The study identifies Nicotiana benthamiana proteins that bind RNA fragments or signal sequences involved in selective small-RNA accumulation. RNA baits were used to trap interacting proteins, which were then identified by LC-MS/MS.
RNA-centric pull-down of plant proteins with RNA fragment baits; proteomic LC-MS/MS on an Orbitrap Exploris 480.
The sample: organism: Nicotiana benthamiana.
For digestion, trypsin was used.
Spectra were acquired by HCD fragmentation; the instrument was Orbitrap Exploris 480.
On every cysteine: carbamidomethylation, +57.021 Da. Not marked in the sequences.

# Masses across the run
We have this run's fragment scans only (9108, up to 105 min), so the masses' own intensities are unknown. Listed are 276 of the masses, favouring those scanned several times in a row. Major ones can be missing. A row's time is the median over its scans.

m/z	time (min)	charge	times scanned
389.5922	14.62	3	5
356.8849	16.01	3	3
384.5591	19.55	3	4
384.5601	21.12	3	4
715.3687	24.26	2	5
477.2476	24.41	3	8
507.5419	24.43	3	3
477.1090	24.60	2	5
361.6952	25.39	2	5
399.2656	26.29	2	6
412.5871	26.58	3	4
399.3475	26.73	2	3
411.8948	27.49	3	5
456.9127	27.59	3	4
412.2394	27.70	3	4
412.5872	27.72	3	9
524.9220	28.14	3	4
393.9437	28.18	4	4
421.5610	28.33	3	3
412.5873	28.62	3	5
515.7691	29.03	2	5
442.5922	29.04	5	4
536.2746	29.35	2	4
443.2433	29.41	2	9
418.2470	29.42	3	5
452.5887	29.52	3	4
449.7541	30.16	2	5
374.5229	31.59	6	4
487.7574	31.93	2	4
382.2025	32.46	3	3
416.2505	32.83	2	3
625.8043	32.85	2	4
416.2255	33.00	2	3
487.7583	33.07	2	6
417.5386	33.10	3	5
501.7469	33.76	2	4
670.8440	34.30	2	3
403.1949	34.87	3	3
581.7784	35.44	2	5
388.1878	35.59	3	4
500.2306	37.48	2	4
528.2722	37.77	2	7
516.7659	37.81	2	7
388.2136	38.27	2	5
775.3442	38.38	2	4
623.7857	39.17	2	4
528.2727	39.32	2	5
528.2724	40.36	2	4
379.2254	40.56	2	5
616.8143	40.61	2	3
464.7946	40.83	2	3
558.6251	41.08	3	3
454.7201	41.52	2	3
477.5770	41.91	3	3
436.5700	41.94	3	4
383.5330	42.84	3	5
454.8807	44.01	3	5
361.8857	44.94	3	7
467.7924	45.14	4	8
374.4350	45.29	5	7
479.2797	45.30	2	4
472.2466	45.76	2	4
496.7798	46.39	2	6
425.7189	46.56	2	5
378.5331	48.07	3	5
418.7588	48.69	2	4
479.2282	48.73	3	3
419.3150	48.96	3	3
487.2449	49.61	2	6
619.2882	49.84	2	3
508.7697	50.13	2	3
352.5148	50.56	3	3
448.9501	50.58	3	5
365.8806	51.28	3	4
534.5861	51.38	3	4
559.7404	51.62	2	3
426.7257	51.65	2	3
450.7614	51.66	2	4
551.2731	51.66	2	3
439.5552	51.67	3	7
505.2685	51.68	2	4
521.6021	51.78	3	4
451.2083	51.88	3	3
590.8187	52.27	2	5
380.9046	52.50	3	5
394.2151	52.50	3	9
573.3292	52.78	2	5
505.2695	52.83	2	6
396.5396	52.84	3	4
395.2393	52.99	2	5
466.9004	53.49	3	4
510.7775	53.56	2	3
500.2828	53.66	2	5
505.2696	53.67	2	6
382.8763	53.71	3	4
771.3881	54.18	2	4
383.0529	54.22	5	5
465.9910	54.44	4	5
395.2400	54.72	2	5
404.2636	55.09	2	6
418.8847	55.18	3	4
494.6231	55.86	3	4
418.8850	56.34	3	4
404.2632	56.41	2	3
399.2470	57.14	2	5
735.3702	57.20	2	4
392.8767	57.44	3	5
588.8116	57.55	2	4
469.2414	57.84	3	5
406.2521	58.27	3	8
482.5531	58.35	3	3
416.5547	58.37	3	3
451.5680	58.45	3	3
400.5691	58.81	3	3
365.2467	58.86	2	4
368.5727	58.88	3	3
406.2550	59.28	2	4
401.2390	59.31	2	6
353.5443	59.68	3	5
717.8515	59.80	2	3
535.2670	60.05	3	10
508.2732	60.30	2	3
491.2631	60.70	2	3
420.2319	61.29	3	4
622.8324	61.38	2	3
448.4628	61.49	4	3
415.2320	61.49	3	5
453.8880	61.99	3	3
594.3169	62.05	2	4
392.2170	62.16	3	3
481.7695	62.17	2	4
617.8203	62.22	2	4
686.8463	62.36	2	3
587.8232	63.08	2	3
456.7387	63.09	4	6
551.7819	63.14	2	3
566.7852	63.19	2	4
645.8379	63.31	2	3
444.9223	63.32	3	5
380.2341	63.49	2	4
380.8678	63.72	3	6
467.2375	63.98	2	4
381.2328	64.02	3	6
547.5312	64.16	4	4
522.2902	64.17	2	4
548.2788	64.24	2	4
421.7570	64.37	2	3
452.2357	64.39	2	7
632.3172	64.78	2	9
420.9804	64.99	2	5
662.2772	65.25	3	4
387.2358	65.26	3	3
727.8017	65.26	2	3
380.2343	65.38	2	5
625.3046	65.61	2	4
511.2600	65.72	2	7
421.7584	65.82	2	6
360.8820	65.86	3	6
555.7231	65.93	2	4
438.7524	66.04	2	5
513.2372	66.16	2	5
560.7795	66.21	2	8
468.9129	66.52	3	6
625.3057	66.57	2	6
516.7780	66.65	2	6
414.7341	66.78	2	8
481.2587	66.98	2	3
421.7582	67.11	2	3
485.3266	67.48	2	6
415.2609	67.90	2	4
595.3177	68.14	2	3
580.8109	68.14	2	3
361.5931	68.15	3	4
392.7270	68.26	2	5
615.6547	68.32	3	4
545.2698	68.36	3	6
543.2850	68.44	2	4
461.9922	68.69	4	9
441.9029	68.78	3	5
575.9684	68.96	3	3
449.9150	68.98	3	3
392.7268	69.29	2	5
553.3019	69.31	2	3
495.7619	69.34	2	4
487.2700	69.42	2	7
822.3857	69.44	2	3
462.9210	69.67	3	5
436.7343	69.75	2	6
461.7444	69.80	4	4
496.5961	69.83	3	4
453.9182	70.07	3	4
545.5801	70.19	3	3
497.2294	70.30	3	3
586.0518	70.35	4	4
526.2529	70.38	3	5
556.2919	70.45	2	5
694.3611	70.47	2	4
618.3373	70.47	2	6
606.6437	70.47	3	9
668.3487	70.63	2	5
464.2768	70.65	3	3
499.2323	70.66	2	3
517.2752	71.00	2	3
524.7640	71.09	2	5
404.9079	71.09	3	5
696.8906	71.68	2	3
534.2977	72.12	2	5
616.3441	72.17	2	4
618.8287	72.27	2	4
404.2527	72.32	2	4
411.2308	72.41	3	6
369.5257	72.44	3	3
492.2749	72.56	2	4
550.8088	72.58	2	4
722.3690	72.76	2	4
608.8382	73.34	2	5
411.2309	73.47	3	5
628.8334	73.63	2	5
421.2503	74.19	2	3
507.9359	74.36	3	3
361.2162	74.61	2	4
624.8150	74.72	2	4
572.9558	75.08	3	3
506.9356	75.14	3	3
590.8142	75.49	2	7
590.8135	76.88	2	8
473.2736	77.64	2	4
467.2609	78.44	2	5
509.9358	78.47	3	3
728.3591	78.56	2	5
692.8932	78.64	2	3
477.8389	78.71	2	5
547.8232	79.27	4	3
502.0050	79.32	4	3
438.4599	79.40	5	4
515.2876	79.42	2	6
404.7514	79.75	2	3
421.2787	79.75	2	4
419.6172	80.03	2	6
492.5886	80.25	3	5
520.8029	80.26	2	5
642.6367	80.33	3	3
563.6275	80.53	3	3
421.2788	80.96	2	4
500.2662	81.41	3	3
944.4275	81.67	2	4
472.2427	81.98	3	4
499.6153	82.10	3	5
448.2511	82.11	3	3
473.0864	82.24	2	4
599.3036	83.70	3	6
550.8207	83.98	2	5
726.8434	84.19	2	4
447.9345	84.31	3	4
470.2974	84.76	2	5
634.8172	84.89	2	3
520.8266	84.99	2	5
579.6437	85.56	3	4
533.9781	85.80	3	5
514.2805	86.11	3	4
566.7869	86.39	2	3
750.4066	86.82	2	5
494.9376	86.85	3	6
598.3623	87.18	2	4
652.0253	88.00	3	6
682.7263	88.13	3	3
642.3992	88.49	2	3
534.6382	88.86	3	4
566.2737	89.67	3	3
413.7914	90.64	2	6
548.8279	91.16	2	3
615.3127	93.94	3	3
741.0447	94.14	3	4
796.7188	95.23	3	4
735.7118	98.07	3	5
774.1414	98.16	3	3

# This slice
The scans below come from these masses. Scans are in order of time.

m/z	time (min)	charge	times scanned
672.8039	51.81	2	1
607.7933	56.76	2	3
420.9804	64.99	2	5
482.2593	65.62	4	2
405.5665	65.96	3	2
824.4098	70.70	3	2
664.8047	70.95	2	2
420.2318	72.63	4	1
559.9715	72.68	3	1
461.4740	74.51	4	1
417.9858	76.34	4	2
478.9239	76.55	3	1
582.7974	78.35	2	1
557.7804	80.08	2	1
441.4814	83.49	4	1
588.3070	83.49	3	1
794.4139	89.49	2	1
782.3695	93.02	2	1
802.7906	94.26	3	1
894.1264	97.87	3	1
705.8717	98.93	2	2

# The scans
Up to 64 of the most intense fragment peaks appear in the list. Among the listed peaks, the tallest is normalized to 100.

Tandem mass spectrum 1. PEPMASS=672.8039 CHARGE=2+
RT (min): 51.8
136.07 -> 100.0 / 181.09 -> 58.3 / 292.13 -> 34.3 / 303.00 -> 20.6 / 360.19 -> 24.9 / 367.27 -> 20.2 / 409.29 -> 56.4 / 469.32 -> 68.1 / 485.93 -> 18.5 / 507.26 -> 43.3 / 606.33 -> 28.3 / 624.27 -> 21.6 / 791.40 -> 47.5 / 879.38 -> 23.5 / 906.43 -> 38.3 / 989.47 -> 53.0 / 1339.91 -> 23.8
Peak annotations: 136.07: Y immonium | 292.13: b2 | 360.19: y3 | 507.26: y4 | 606.33: y5 | 791.40: y7 | 906.43: y8 | 989.47: y9-CH4SO
Suggested sequence: YQM[Oxidation]DGQVFQGR (confident, 99%)

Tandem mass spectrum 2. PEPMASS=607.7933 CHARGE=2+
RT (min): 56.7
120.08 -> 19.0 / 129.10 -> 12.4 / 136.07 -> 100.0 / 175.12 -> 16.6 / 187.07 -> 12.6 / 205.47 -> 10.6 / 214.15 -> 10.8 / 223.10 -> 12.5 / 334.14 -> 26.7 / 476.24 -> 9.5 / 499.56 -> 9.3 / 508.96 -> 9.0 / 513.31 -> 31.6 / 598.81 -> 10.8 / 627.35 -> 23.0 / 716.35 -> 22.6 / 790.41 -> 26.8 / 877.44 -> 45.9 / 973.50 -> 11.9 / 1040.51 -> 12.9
Peak annotations: 136.07: Y immonium | 175.12: y1 | 513.31: y4 | 627.35: y5 | 790.41: y6 | 877.44: y7 | 1040.51: y8
Suggested sequence: SSYSYNPQIR (confident, 99%)

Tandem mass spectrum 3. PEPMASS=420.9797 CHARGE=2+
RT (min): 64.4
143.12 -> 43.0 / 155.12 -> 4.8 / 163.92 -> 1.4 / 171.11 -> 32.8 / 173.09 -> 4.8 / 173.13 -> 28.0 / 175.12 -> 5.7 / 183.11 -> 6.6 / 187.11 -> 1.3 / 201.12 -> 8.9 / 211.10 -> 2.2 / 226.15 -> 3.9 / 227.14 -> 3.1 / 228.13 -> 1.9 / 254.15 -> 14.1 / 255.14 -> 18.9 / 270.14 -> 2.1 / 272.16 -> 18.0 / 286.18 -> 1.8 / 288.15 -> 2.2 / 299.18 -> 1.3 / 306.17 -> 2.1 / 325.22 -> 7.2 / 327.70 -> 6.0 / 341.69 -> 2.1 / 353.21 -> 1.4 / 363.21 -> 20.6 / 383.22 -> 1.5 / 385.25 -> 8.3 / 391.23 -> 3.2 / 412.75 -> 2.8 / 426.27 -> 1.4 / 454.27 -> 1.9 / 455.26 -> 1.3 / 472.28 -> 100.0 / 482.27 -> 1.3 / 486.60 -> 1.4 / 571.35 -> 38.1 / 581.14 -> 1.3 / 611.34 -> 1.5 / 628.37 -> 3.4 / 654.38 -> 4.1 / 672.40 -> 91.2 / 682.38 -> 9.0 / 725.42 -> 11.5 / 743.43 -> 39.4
Peak annotations: no assignments
Suggested sequence: unidentified

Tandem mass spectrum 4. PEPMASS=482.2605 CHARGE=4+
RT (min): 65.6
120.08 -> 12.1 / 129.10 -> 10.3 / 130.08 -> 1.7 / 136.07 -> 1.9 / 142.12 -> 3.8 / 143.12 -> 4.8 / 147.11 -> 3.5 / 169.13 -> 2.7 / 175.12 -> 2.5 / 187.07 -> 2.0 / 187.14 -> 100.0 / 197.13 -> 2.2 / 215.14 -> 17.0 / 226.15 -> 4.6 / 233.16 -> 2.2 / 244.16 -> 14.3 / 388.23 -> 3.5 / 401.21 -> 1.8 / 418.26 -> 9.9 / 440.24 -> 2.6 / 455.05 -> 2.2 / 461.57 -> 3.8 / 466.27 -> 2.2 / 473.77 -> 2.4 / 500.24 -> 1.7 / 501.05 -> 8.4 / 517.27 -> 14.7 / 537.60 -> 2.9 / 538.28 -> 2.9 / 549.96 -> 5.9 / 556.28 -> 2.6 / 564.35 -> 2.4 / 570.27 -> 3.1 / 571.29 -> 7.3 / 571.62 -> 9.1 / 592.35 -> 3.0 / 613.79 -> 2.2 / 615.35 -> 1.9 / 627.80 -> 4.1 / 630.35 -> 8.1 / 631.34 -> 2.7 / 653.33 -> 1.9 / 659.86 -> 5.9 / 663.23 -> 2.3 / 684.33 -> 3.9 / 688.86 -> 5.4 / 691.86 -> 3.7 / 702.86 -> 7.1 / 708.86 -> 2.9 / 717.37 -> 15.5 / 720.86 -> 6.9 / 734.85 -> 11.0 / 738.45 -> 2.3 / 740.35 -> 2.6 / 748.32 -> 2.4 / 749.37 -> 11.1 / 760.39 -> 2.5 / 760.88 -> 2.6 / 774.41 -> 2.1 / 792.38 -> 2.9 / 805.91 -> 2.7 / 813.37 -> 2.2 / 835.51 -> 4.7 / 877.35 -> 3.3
Peak annotations: 129.10: y1-H2O | 130.08: y1-NH3 | 147.11: y1 | 187.14: a2 | 197.13: b2-H2O | 215.14: b2 | 226.15: y2-H2O | 244.16: y2 | 418.26: y8^2+ | 461.57: y12^3+ | 473.77: y9-H2O^2+ | 537.60: y14^3+ | 571.29: y15^3+ | 571.62: y15^3+ iso1 | 592.35: int PGARPI | 659.86: y12-CH4SO^2+ | 691.86: y12^2+ | 717.37: y13-CH4SO^2+ | 738.45: y7 | 749.37: y13^2+ | 805.91: y14^2+ | 835.51: y8
Suggested sequence: TLTIDM[Oxidation]RDEPGARPIPK (confident, 99%)

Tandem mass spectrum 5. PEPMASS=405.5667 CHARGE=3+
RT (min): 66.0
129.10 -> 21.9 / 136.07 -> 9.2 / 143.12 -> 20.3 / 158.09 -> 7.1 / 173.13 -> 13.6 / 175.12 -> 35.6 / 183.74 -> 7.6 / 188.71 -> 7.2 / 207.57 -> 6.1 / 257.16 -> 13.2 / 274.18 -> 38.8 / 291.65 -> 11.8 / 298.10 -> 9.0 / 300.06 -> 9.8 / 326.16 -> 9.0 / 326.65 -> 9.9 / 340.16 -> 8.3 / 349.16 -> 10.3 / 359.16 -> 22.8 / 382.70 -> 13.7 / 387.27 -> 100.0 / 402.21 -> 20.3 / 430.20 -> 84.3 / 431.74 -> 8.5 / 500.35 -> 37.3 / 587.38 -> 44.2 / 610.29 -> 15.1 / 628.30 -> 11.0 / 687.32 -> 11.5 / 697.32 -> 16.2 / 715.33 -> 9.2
Peak annotations: 158.09: y1-NH3 | 175.12: y1 | 257.16: y2-NH3 | 274.18: y2 | 349.16: b7-H2O^2+ | 359.16: b3 | 387.27: y3 | 402.21: a4 | 430.20: b4 | 500.35: y4 | 587.38: y5 | 610.29: b6-H2O | 628.30: b6 | 697.32: b7-H2O | 715.33: b7
Suggested sequence: SRDAPTSLLVR (confident, 99%)

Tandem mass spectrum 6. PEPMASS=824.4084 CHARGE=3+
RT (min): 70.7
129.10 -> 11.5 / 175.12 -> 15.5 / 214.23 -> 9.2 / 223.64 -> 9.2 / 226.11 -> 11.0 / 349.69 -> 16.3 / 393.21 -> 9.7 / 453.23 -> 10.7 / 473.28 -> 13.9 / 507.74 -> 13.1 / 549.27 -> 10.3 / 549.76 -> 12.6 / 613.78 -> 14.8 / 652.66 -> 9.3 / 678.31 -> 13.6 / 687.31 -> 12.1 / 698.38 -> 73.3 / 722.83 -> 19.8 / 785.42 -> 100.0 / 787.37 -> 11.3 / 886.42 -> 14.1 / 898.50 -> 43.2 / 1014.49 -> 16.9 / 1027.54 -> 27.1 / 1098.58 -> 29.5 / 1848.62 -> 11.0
Peak annotations: 175.12: y1 | 226.11: int PQ | 349.69: y6^2+ | 393.21: y7^2+ | 473.28: y4 | 507.74: b9^2+ | 549.27: b10-H2O^2+ | 549.76: b10-NH3^2+ | 613.78: b11-H2O^2+ | 678.31: b12-H2O^2+ | 687.31: b12^2+ | 698.38: y6 | 722.83: b13^2+ | 785.42: y7 | 886.42: b8 | 898.50: y8 | 1014.49: b9 | 1027.54: y9 | 1098.58: y10
Suggested sequence: KFSHLDSAQTEEAEISPQVQAR (fairly confident, 90%)

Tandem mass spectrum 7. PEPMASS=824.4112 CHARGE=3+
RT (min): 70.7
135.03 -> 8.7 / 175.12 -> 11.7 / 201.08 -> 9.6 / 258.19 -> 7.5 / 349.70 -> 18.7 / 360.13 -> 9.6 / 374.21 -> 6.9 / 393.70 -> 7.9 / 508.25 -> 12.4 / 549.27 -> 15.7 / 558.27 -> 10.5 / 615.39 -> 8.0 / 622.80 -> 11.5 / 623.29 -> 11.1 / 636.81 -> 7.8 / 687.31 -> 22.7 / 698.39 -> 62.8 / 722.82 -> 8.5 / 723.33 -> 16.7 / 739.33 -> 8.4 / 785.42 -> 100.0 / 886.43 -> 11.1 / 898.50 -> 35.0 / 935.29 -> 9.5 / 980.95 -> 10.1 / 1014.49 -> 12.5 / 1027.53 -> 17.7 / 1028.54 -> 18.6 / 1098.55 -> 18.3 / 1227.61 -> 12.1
Same precursor as scan 6 and at about the same time. Recurring here: scan 6's b12^2+, b13^2+, y1, y6, y6^2+, y7, y8 and y9.
Peak annotations: 175.12: y1 | 201.08: int EA | 349.70: y6^2+ | 374.21: y3 | 549.27: b10-H2O^2+ | 558.27: b10^2+ | 622.80: b11^2+ | 687.31: b12^2+ | 698.39: y6 | 722.82: b13^2+ | 785.42: y7 | 886.43: b8 | 898.50: y8 | 1014.49: b9 | 1027.53: y9 | 1227.61: y11
Suggested sequence: KFSHLDSAQTEEAEISPQVQAR (fairly confident, 90%)

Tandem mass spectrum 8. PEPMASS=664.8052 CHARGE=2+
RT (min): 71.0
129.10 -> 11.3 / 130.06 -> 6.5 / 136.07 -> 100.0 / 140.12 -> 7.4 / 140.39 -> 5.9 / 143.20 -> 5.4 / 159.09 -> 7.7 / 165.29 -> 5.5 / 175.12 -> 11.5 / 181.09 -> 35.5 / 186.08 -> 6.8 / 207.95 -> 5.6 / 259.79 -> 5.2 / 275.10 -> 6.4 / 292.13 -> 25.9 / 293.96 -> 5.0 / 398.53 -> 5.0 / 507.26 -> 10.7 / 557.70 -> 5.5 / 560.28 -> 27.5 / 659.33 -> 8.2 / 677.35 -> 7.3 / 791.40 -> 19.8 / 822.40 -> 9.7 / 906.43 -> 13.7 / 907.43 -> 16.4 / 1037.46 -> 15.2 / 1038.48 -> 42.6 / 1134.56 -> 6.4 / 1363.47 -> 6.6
Against scan 1, this peptide measures about 16.00 Da lighter. The peaks in common include that scan's b2, y4, y7 and y8.
Peak annotations: 136.07: Y immonium | 175.12: y1 | 186.08: int GQ | 275.10: b2-NH3 | 292.13: b2 | 507.26: y4 | 791.40: y7 | 906.43: y8 | 1037.46: y9
Suggested sequence: YQMDGQVFQGR (confident, 99%)

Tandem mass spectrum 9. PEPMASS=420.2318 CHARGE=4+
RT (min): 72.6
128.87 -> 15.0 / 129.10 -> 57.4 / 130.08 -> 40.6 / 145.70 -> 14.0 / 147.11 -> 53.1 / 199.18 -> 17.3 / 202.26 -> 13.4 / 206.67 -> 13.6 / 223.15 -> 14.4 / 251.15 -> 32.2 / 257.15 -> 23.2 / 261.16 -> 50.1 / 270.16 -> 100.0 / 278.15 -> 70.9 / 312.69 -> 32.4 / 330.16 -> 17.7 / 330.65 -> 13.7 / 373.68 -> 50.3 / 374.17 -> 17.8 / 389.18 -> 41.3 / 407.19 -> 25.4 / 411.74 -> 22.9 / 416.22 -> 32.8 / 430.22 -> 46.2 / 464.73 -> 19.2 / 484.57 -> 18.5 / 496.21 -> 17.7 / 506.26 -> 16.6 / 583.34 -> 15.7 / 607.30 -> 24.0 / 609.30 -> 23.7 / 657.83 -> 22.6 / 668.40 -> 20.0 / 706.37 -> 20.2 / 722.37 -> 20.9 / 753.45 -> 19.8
Peak annotations: 129.10: y1-H2O | 130.08: y1-NH3 | 147.11: y1 | 199.18: a2 | 278.15: y2 | 330.16: int TVE | 389.18: y3-H2O | 407.19: y3 | 430.22: b8^2+ | 484.57: y13^3+ | 506.26: y4 | 607.30: y5 | 657.83: y12^2+ | 706.37: y6 | 722.37: b7
Suggested sequence: LLHEATGHIVTVEMK (confident, 99%)

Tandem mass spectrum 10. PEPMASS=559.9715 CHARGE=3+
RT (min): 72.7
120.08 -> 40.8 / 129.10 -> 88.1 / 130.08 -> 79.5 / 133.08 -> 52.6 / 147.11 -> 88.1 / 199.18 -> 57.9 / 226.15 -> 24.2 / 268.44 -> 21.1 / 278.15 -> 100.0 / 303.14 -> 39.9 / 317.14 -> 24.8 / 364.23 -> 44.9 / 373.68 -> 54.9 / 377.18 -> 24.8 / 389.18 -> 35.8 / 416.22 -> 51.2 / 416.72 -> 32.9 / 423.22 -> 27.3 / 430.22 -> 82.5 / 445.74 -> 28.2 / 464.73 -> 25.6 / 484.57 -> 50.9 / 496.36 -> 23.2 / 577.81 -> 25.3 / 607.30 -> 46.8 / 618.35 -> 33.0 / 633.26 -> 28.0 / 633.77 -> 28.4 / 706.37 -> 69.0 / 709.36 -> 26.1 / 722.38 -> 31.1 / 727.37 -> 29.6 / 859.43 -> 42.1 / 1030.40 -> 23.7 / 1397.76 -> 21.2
The same neutral mass as scan 9, at another charge and at about the same time. The peaks in common include scan 9's b7, b8^2+, y1, y2, y5 and y6.
Peak annotations: 129.10: y1-H2O | 130.08: y1-NH3 | 147.11: y1 | 199.18: a2 | 278.15: y2 | 364.23: b3 | 389.18: y3-H2O | 430.22: b8^2+ | 577.81: b11-H2O^2+ | 607.30: y5 | 706.37: y6 | 722.38: b7 | 859.43: b8
Suggested sequence: LLHEATGHIVTVEMK (confident, 99%)

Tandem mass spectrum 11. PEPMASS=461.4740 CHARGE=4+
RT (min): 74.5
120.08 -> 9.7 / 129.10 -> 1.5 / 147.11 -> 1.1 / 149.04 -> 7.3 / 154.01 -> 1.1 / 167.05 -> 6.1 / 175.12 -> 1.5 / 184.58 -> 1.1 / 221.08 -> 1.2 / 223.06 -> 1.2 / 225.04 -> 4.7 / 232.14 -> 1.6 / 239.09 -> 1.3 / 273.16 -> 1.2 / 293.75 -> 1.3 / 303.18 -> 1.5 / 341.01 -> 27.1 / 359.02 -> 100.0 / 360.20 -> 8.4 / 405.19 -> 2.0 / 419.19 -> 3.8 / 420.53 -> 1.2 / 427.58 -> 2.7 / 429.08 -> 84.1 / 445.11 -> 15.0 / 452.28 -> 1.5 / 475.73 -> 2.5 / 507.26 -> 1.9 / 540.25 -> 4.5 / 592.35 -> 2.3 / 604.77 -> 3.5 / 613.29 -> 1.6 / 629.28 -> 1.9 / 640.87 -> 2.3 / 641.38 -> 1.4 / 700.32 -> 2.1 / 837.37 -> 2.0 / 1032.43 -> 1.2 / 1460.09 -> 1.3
Peak annotations: 120.08: F immonium | 175.12: y1 | 232.14: y2 | 303.18: y3 | 360.20: y4 | 419.19: b7^2+ | 475.73: b8^2+ | 507.26: y5 | 540.25: b9^2+ | 604.77: b10^2+ | 629.28: b5 | 700.32: b6 | 837.37: b7
Suggested sequence: DRQ[Deamidated]LDAHLEEQFGAGR (fairly confident, 85%)

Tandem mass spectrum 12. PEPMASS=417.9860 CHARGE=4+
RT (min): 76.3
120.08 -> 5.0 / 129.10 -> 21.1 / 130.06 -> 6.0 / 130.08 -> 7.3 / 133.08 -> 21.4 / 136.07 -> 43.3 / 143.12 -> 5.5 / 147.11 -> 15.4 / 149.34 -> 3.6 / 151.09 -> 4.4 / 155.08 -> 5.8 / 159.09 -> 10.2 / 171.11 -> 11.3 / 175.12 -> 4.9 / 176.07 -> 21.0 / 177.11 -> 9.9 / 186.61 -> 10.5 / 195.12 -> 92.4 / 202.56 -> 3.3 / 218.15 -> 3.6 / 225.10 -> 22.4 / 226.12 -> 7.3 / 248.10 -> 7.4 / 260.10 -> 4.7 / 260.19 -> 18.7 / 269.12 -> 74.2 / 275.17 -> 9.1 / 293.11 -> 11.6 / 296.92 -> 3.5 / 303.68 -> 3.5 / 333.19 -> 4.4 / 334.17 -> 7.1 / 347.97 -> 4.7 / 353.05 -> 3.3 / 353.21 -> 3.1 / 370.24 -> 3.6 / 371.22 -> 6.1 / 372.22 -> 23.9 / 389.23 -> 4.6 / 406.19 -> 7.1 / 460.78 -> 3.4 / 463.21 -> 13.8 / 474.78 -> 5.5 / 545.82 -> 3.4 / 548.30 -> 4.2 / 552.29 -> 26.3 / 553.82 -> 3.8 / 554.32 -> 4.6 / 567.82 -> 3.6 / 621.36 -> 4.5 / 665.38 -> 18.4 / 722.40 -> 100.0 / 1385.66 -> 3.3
Peak annotations: 129.10: y1-H2O | 130.08: y1-NH3 | 136.07: Y immonium | 147.11: y1 | 159.09: W immonium | 177.11: b3-NH3^2+ | 186.61: y4^2+ | 218.15: y2 | 275.17: y3 | 353.21: b3-NH3 | 370.24: b3 | 372.22: y4 | 474.78: b8^2+ | 567.82: b9^2+
Suggested sequence: KQIPDRPLWYPGAK (confident, 99%)

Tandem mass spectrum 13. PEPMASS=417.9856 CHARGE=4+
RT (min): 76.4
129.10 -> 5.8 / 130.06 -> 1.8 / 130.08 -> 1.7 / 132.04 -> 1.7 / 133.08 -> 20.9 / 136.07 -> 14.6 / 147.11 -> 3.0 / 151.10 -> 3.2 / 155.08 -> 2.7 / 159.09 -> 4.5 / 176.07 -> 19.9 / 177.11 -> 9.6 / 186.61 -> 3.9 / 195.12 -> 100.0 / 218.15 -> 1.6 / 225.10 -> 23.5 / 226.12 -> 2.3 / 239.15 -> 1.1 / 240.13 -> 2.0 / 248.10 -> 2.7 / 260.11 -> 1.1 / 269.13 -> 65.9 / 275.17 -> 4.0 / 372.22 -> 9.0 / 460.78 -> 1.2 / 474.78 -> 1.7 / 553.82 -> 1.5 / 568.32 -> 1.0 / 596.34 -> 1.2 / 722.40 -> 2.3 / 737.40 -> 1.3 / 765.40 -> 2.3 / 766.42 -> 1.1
Same precursor as scan 12 and at about the same time. Recurring here: that scan's b8^2+, y1, y2, y3, y4 and y4^2+.
Peak annotations: 129.10: y1-H2O | 130.08: y1-NH3 | 136.07: Y immonium | 147.11: y1 | 159.09: W immonium | 177.11: b3-NH3^2+ | 186.61: y4^2+ | 218.15: y2 | 239.15: b2-H2O | 240.13: b2-NH3 | 275.17: y3 | 372.22: y4 | 474.78: b8^2+
Suggested sequence: KQIPDRPLWYPGAK (fairly confident, 90%)

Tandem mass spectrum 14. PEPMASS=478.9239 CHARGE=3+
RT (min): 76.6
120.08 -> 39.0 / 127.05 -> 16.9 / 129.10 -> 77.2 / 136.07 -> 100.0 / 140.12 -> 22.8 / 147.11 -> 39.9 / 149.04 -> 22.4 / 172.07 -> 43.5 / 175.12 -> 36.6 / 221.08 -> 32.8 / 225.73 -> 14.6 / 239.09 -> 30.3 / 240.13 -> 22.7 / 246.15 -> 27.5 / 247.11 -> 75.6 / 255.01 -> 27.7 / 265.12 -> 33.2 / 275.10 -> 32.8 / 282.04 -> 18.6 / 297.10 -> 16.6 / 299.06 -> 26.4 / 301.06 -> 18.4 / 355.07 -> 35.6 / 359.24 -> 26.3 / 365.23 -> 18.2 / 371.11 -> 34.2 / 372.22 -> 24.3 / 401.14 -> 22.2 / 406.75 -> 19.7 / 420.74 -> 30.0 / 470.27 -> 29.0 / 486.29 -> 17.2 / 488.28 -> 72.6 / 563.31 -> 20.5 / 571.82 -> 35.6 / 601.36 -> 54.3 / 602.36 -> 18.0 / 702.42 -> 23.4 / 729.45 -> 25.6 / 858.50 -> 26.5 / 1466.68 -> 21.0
Peak annotations: 136.07: Y immonium | 172.07: int GN | 175.12: y1 | 246.15: y2 | 265.12: a2 | 275.10: b2-H2O | 359.24: y3 | 365.23: y6^2+ | 420.74: y7-H2O^2+ | 470.27: y4-H2O | 486.29: y8^2+ | 488.28: y4 | 563.31: y10-NH3^2+ | 571.82: y10^2+ | 601.36: y5 | 729.45: y6 | 858.50: y7
Suggested sequence: EYGNIEKIELAR (confident, 99%)

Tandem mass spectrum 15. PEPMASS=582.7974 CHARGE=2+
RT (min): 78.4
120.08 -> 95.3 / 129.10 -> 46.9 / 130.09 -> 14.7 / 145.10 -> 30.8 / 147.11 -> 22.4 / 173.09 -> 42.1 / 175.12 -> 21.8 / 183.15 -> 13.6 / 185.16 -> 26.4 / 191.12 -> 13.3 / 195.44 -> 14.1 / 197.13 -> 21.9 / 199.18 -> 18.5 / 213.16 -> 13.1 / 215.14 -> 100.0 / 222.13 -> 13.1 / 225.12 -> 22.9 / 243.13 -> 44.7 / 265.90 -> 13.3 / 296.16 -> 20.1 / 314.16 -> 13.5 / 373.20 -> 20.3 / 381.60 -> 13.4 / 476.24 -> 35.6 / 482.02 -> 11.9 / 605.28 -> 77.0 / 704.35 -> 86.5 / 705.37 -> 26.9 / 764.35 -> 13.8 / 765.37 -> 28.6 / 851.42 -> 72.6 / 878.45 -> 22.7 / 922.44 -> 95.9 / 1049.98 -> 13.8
Peak annotations: 120.08: F immonium | 145.10: int TA-CO | 173.09: int TA | 175.12: y1 | 215.14: a2 | 225.12: b2-H2O | 243.13: b2 | 296.16: b3-H2O | 314.16: b3 | 476.24: y4 | 605.28: y5 | 704.35: y6 | 851.42: y7 | 922.44: y8
Suggested sequence: ELAFVEETAR (confident, 99%)

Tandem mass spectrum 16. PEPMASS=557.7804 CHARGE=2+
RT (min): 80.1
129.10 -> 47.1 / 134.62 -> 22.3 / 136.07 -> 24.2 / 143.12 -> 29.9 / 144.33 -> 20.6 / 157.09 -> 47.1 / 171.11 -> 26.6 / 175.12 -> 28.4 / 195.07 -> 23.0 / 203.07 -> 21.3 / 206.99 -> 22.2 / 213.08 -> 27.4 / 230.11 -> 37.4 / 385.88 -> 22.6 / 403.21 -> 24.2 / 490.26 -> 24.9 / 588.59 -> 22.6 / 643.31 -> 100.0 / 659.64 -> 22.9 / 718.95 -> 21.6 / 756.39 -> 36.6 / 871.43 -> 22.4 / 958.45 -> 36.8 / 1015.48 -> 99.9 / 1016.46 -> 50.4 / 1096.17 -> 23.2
Peak annotations: 129.10: a2 | 136.07: Y immonium | 157.09: b2 | 175.12: y1 | 203.07: int SD | 643.31: y5 | 756.39: y6 | 871.43: y7 | 958.45: y8 | 1015.48: y9
Suggested sequence: VGSDLSAFYR (confident, 99%)

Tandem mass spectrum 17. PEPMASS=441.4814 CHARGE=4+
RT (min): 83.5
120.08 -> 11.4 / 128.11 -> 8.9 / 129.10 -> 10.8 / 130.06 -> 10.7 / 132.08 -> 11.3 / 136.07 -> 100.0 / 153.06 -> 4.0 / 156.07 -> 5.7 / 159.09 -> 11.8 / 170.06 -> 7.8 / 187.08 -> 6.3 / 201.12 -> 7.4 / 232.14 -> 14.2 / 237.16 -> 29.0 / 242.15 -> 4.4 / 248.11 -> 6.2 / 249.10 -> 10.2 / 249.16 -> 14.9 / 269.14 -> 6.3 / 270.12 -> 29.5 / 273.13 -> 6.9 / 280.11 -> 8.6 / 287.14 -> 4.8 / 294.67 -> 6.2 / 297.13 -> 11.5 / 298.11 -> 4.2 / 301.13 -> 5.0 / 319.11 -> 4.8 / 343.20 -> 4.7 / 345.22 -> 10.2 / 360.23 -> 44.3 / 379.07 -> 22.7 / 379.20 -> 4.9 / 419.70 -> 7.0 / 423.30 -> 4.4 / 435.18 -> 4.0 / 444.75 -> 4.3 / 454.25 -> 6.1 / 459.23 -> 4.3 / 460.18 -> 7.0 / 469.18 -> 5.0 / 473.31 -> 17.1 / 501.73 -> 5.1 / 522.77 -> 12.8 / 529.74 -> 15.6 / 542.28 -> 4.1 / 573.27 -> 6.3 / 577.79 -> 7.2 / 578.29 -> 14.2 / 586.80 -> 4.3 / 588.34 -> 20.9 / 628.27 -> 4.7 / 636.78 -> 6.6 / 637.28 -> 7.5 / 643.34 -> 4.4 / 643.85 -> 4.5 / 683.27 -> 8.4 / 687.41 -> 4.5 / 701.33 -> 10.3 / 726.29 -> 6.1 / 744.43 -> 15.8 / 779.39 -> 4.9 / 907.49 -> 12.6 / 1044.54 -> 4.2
Peak annotations: 129.10: y1-H2O | 136.07: Y immonium | 159.09: W immonium | 237.16: y4^2+ | 273.13: int HY-CO | 287.14: a2 | 294.67: y5^2+ | 297.13: b2-H2O | 298.11: b2-NH3 | 301.13: int HY | 343.20: y3-NH3 | 360.23: y3 | 419.70: b6-H2O^2+ | 435.18: int YGVD | 454.25: y8^2+ | 460.18: b3-H2O | 473.31: y4 | 501.73: b7-NH3^2+ | 522.77: y9^2+ | 529.74: b8-H2O^2+ | 573.27: b4-H2O | 577.79: y10-H2O^2+ | 578.29: y10-NH3^2+ | 586.80: y10^2+ | 588.34: y5 | 636.78: b10-H2O^2+ | 637.28: b10-NH3^2+ | 643.34: y11^2+ | 687.41: y6 | 701.33: b5-H2O | 744.43: y7 | 907.49: y8 | 1044.54: y9
Suggested sequence: QWYLQHYGVDIGRK (confident, 99%)

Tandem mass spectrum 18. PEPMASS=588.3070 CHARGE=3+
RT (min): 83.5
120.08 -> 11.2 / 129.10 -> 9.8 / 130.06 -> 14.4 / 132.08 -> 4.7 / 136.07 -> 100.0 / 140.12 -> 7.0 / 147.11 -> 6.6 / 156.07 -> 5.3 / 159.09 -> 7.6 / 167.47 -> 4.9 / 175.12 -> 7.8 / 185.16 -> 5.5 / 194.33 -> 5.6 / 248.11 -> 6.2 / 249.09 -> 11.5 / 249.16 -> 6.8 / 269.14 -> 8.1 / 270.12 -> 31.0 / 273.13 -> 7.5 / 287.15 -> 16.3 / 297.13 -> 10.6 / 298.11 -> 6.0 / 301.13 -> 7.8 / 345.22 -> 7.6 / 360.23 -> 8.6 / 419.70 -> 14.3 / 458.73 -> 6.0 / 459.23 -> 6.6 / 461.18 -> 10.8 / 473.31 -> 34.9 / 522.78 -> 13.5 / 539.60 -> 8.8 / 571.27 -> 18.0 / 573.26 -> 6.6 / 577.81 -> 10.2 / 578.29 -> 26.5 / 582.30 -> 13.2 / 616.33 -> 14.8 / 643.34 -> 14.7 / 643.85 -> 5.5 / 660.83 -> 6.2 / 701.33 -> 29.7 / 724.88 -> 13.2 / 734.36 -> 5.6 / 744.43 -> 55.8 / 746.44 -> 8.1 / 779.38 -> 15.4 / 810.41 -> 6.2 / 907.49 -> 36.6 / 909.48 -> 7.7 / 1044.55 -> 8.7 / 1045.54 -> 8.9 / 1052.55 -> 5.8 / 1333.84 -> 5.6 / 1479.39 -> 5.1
Same neutral mass as scan 17, in a different charge state and at about the same time. Recurring here: that scan's y3, y4, y7, y8, y9, y9^2+ and y11^2+.
Peak annotations: 129.10: y1-H2O | 136.07: Y immonium | 147.11: y1 | 159.09: W immonium | 273.13: int HY-CO | 287.15: a2 | 297.13: b2-H2O | 298.11: b2-NH3 | 301.13: int HY | 360.23: y3 | 419.70: b6-H2O^2+ | 461.18: b3-NH3 | 473.31: y4 | 522.78: y9^2+ | 577.81: y10-H2O^2+ | 578.29: y10-NH3^2+ | 582.30: prec-H2O^3+ | 643.34: y11^2+ | 701.33: b5-H2O | 724.88: y12^2+ | 744.43: y7 | 907.49: y8 | 1044.55: y9
Suggested sequence: QWYLQHYGVDIGRK (confident, 99%)

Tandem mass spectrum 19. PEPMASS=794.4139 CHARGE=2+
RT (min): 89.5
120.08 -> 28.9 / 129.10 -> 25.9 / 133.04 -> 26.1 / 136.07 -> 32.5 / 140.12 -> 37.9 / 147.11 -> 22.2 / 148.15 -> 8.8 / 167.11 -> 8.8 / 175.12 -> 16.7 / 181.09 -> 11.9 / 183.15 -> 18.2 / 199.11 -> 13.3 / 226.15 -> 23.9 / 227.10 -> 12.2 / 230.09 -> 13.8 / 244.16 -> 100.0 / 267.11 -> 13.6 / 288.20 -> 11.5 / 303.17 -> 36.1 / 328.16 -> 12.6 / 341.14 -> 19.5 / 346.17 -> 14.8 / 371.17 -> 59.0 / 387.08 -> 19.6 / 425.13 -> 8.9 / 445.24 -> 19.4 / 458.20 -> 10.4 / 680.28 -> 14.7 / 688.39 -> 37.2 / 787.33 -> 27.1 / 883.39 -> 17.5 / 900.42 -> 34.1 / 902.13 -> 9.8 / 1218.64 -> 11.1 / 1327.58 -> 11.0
Peak annotations: 120.08: F immonium | 129.10: y1-H2O | 133.04: a1 | 147.11: y1 | 181.09: int PT-H2O | 199.11: int PT | 226.15: y2-H2O | 230.09: a2 | 244.16: y2 | 328.16: int PTF-H2O | 346.17: int PTF | 371.17: b3 | 445.24: int PTFV | 458.20: b4 | 688.39: y6 | 787.33: b7 | 883.39: b8-NH3 | 900.42: b8
Suggested sequence: CPISSQNIPTFVPK (fairly confident, 90%)

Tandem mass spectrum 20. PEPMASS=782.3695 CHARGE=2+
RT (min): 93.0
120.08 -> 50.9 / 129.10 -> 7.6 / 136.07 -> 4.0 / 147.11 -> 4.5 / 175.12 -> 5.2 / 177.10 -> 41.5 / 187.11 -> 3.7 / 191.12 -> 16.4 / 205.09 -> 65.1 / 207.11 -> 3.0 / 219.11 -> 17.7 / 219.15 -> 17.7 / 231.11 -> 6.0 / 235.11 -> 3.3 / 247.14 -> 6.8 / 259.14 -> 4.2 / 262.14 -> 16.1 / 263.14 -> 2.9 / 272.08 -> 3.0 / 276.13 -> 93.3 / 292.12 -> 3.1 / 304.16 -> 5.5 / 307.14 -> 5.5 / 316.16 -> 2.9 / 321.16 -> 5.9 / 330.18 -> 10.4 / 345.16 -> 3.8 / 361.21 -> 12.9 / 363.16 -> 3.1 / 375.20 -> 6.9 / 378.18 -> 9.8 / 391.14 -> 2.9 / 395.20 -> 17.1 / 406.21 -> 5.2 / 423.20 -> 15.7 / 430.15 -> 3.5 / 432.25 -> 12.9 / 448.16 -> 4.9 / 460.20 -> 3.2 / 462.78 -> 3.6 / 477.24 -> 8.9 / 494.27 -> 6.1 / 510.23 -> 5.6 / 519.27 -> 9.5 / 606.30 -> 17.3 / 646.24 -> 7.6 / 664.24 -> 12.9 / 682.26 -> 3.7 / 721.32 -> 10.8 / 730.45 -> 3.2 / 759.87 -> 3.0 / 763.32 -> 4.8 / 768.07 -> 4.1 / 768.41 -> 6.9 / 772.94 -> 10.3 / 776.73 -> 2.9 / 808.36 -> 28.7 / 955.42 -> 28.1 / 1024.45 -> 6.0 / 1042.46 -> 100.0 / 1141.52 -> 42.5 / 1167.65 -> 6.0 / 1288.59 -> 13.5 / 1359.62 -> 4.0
Peak annotations: 120.08: F immonium | 129.10: y1-H2O | 147.11: y1 | 177.10: a2 | 187.11: int VS | 191.12: int FA-CO | 205.09: b2 | 219.11: int FA | 219.15: int FV-CO | 247.14: int FV | 262.14: y2 | 276.13: b3 | 361.21: y3 | 395.20: a4 | 423.20: b4 | 432.25: y4 | 519.27: y5 | 606.30: y6 | 721.32: y7 | 808.36: y8 | 955.42: y9 | 1024.45: y10-H2O | 1042.46: y10 | 1141.52: y11 | 1288.59: y12 | 1359.62: y13
Suggested sequence: GFAFVSFSDSSAVDK (confident, 99%)

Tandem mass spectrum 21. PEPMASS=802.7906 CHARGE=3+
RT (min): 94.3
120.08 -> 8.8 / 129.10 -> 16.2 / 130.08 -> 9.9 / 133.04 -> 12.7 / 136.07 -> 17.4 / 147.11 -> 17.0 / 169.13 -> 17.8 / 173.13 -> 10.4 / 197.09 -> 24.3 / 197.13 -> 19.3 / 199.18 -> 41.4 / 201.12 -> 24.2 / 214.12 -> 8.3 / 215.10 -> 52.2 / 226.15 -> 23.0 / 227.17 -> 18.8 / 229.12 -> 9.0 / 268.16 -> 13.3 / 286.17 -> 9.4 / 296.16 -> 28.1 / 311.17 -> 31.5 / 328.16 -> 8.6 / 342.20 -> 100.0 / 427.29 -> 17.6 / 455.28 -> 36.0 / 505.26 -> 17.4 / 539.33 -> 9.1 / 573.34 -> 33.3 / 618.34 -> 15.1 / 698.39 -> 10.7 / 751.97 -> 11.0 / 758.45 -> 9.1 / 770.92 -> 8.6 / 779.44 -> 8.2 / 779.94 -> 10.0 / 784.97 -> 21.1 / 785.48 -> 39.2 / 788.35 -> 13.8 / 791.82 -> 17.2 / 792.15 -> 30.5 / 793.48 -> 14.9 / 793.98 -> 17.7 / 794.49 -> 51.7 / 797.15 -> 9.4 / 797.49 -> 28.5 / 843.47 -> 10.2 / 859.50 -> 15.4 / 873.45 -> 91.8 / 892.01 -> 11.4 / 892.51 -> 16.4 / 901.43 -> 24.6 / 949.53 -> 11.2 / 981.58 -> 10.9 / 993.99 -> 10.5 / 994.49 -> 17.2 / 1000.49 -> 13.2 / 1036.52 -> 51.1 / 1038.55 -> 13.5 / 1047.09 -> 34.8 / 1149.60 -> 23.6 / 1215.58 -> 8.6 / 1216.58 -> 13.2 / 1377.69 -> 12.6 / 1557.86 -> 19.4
Peak annotations: 120.08: F immonium | 129.10: y1-H2O | 130.08: y1-NH3 | 147.11: y1 | 197.09: b2-H2O | 215.10: b2 | 286.17: a3 | 296.16: b3-H2O | 311.17: int PVN | 573.34: y5 | 698.39: y19^3+ | 758.45: y7 | 770.92: y14-NH3^2+ | 779.44: y14^2+ | 779.94: y14^2+ iso1 | 859.50: y8 | 892.01: y16^2+ | 892.51: y16^2+ iso1 | 1047.09: y19^2+ | 1557.86: y14
Suggested sequence: [Acetyl]-ATVPVNPKPFLNNLTGKPVMVK (fairly confident, 90%)

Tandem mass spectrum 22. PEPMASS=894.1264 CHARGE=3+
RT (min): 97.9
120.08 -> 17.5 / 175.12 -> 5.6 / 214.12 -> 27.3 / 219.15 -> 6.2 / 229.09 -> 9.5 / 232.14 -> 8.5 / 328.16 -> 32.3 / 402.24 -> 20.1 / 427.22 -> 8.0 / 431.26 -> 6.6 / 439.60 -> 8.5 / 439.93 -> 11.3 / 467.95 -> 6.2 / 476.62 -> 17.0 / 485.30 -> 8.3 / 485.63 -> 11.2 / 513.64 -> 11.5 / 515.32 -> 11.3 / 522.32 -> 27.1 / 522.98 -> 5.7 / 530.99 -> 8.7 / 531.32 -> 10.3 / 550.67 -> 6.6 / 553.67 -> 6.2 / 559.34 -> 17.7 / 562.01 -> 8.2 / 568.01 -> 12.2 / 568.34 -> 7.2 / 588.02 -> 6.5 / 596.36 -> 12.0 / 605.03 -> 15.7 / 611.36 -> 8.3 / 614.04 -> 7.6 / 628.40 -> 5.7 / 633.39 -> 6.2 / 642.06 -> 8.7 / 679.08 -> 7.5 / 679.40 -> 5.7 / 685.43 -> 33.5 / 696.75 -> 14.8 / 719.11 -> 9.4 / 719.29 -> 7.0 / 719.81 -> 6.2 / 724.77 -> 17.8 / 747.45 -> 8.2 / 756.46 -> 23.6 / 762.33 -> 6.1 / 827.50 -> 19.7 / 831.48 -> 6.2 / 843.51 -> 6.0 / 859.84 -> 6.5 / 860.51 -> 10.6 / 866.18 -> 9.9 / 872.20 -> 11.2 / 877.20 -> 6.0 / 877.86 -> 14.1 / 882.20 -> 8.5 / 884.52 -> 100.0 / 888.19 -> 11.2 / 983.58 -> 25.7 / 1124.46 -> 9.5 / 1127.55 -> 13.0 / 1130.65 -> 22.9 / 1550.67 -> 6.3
Peak annotations: 120.08: F immonium | 175.12: y1 | 214.12: b2 | 229.09: int NN | 232.14: y2 | 328.16: b3 | 402.24: y4 | 427.22: b4 | 515.32: y5 | 628.40: y6 | 685.43: y7 | 756.46: y8 | 827.50: y9 | 884.52: y10 | 983.58: y11 | 1127.55: y23^2+ | 1130.65: y12 | 1550.67: b15
Suggested sequence: VNNVALGCGHDNEGLFVGAAGLLGLGR (confident, 99%)

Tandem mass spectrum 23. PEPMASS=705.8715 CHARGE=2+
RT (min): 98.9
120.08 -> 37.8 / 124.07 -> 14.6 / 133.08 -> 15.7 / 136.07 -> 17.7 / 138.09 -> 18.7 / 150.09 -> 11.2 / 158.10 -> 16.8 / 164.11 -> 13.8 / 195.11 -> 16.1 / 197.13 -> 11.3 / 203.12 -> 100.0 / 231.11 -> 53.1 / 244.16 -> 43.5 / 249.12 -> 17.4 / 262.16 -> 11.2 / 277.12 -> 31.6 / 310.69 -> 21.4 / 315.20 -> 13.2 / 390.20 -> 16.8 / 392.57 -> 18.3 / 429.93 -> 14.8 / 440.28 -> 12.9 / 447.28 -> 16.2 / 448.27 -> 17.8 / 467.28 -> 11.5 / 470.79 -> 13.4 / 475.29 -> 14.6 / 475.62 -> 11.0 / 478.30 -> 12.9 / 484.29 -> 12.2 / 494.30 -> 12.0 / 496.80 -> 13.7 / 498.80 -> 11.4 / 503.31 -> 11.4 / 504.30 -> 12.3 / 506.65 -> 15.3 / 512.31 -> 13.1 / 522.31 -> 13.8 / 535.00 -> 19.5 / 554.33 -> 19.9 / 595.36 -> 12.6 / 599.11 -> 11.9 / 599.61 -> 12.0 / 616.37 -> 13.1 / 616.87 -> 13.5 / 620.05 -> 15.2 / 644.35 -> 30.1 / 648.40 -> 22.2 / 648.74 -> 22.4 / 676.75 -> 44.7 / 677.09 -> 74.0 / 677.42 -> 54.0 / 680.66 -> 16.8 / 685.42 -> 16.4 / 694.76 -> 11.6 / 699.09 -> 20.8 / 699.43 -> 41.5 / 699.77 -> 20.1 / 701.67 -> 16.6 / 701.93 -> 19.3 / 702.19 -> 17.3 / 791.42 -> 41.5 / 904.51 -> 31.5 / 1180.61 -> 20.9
Peak annotations: 120.08: F immonium | 203.12: a2 | 231.11: b2 | 244.16: y2 | 315.20: y3 | 390.20: int FEL | 644.35: y6 | 791.42: y7 | 904.51: y8 | 1180.61: y10
Suggested sequence: MVFELFTDIAPK (confident, 99%)

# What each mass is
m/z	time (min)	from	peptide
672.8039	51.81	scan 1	YQM[Oxidation]DGQVFQGR
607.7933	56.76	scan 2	SSYSYNPQIR
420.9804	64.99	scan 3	unknown
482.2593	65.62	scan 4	TLTIDM[Oxidation]RDEPGARPIPK
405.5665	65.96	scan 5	SRDAPTSLLVR
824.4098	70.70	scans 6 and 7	KFSHLDSAQTEEAEISPQVQAR
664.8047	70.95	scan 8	YQMDGQVFQGR
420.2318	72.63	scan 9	LLHEATGHIVTVEMK
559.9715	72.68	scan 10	LLHEATGHIVTVEMK
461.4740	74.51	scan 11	DRQ[Deamidated]LDAHLEEQFGAGR
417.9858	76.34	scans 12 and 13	KQIPDRPLWYPGAK
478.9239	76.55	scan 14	EYGNIEKIELAR
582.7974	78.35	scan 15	ELAFVEETAR
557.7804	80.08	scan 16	VGSDLSAFYR
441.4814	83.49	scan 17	QWYLQHYGVDIGRK
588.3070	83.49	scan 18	QWYLQHYGVDIGRK
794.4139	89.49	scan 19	CPISSQNIPTFVPK
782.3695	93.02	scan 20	GFAFVSFSDSSAVDK
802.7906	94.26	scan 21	[Acetyl]-ATVPVNPKPFLNNLTGKPVMVK
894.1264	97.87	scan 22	VNNVALGCGHDNEGLFVGAAGLLGLGR
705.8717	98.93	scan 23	MVFELFTDIAPK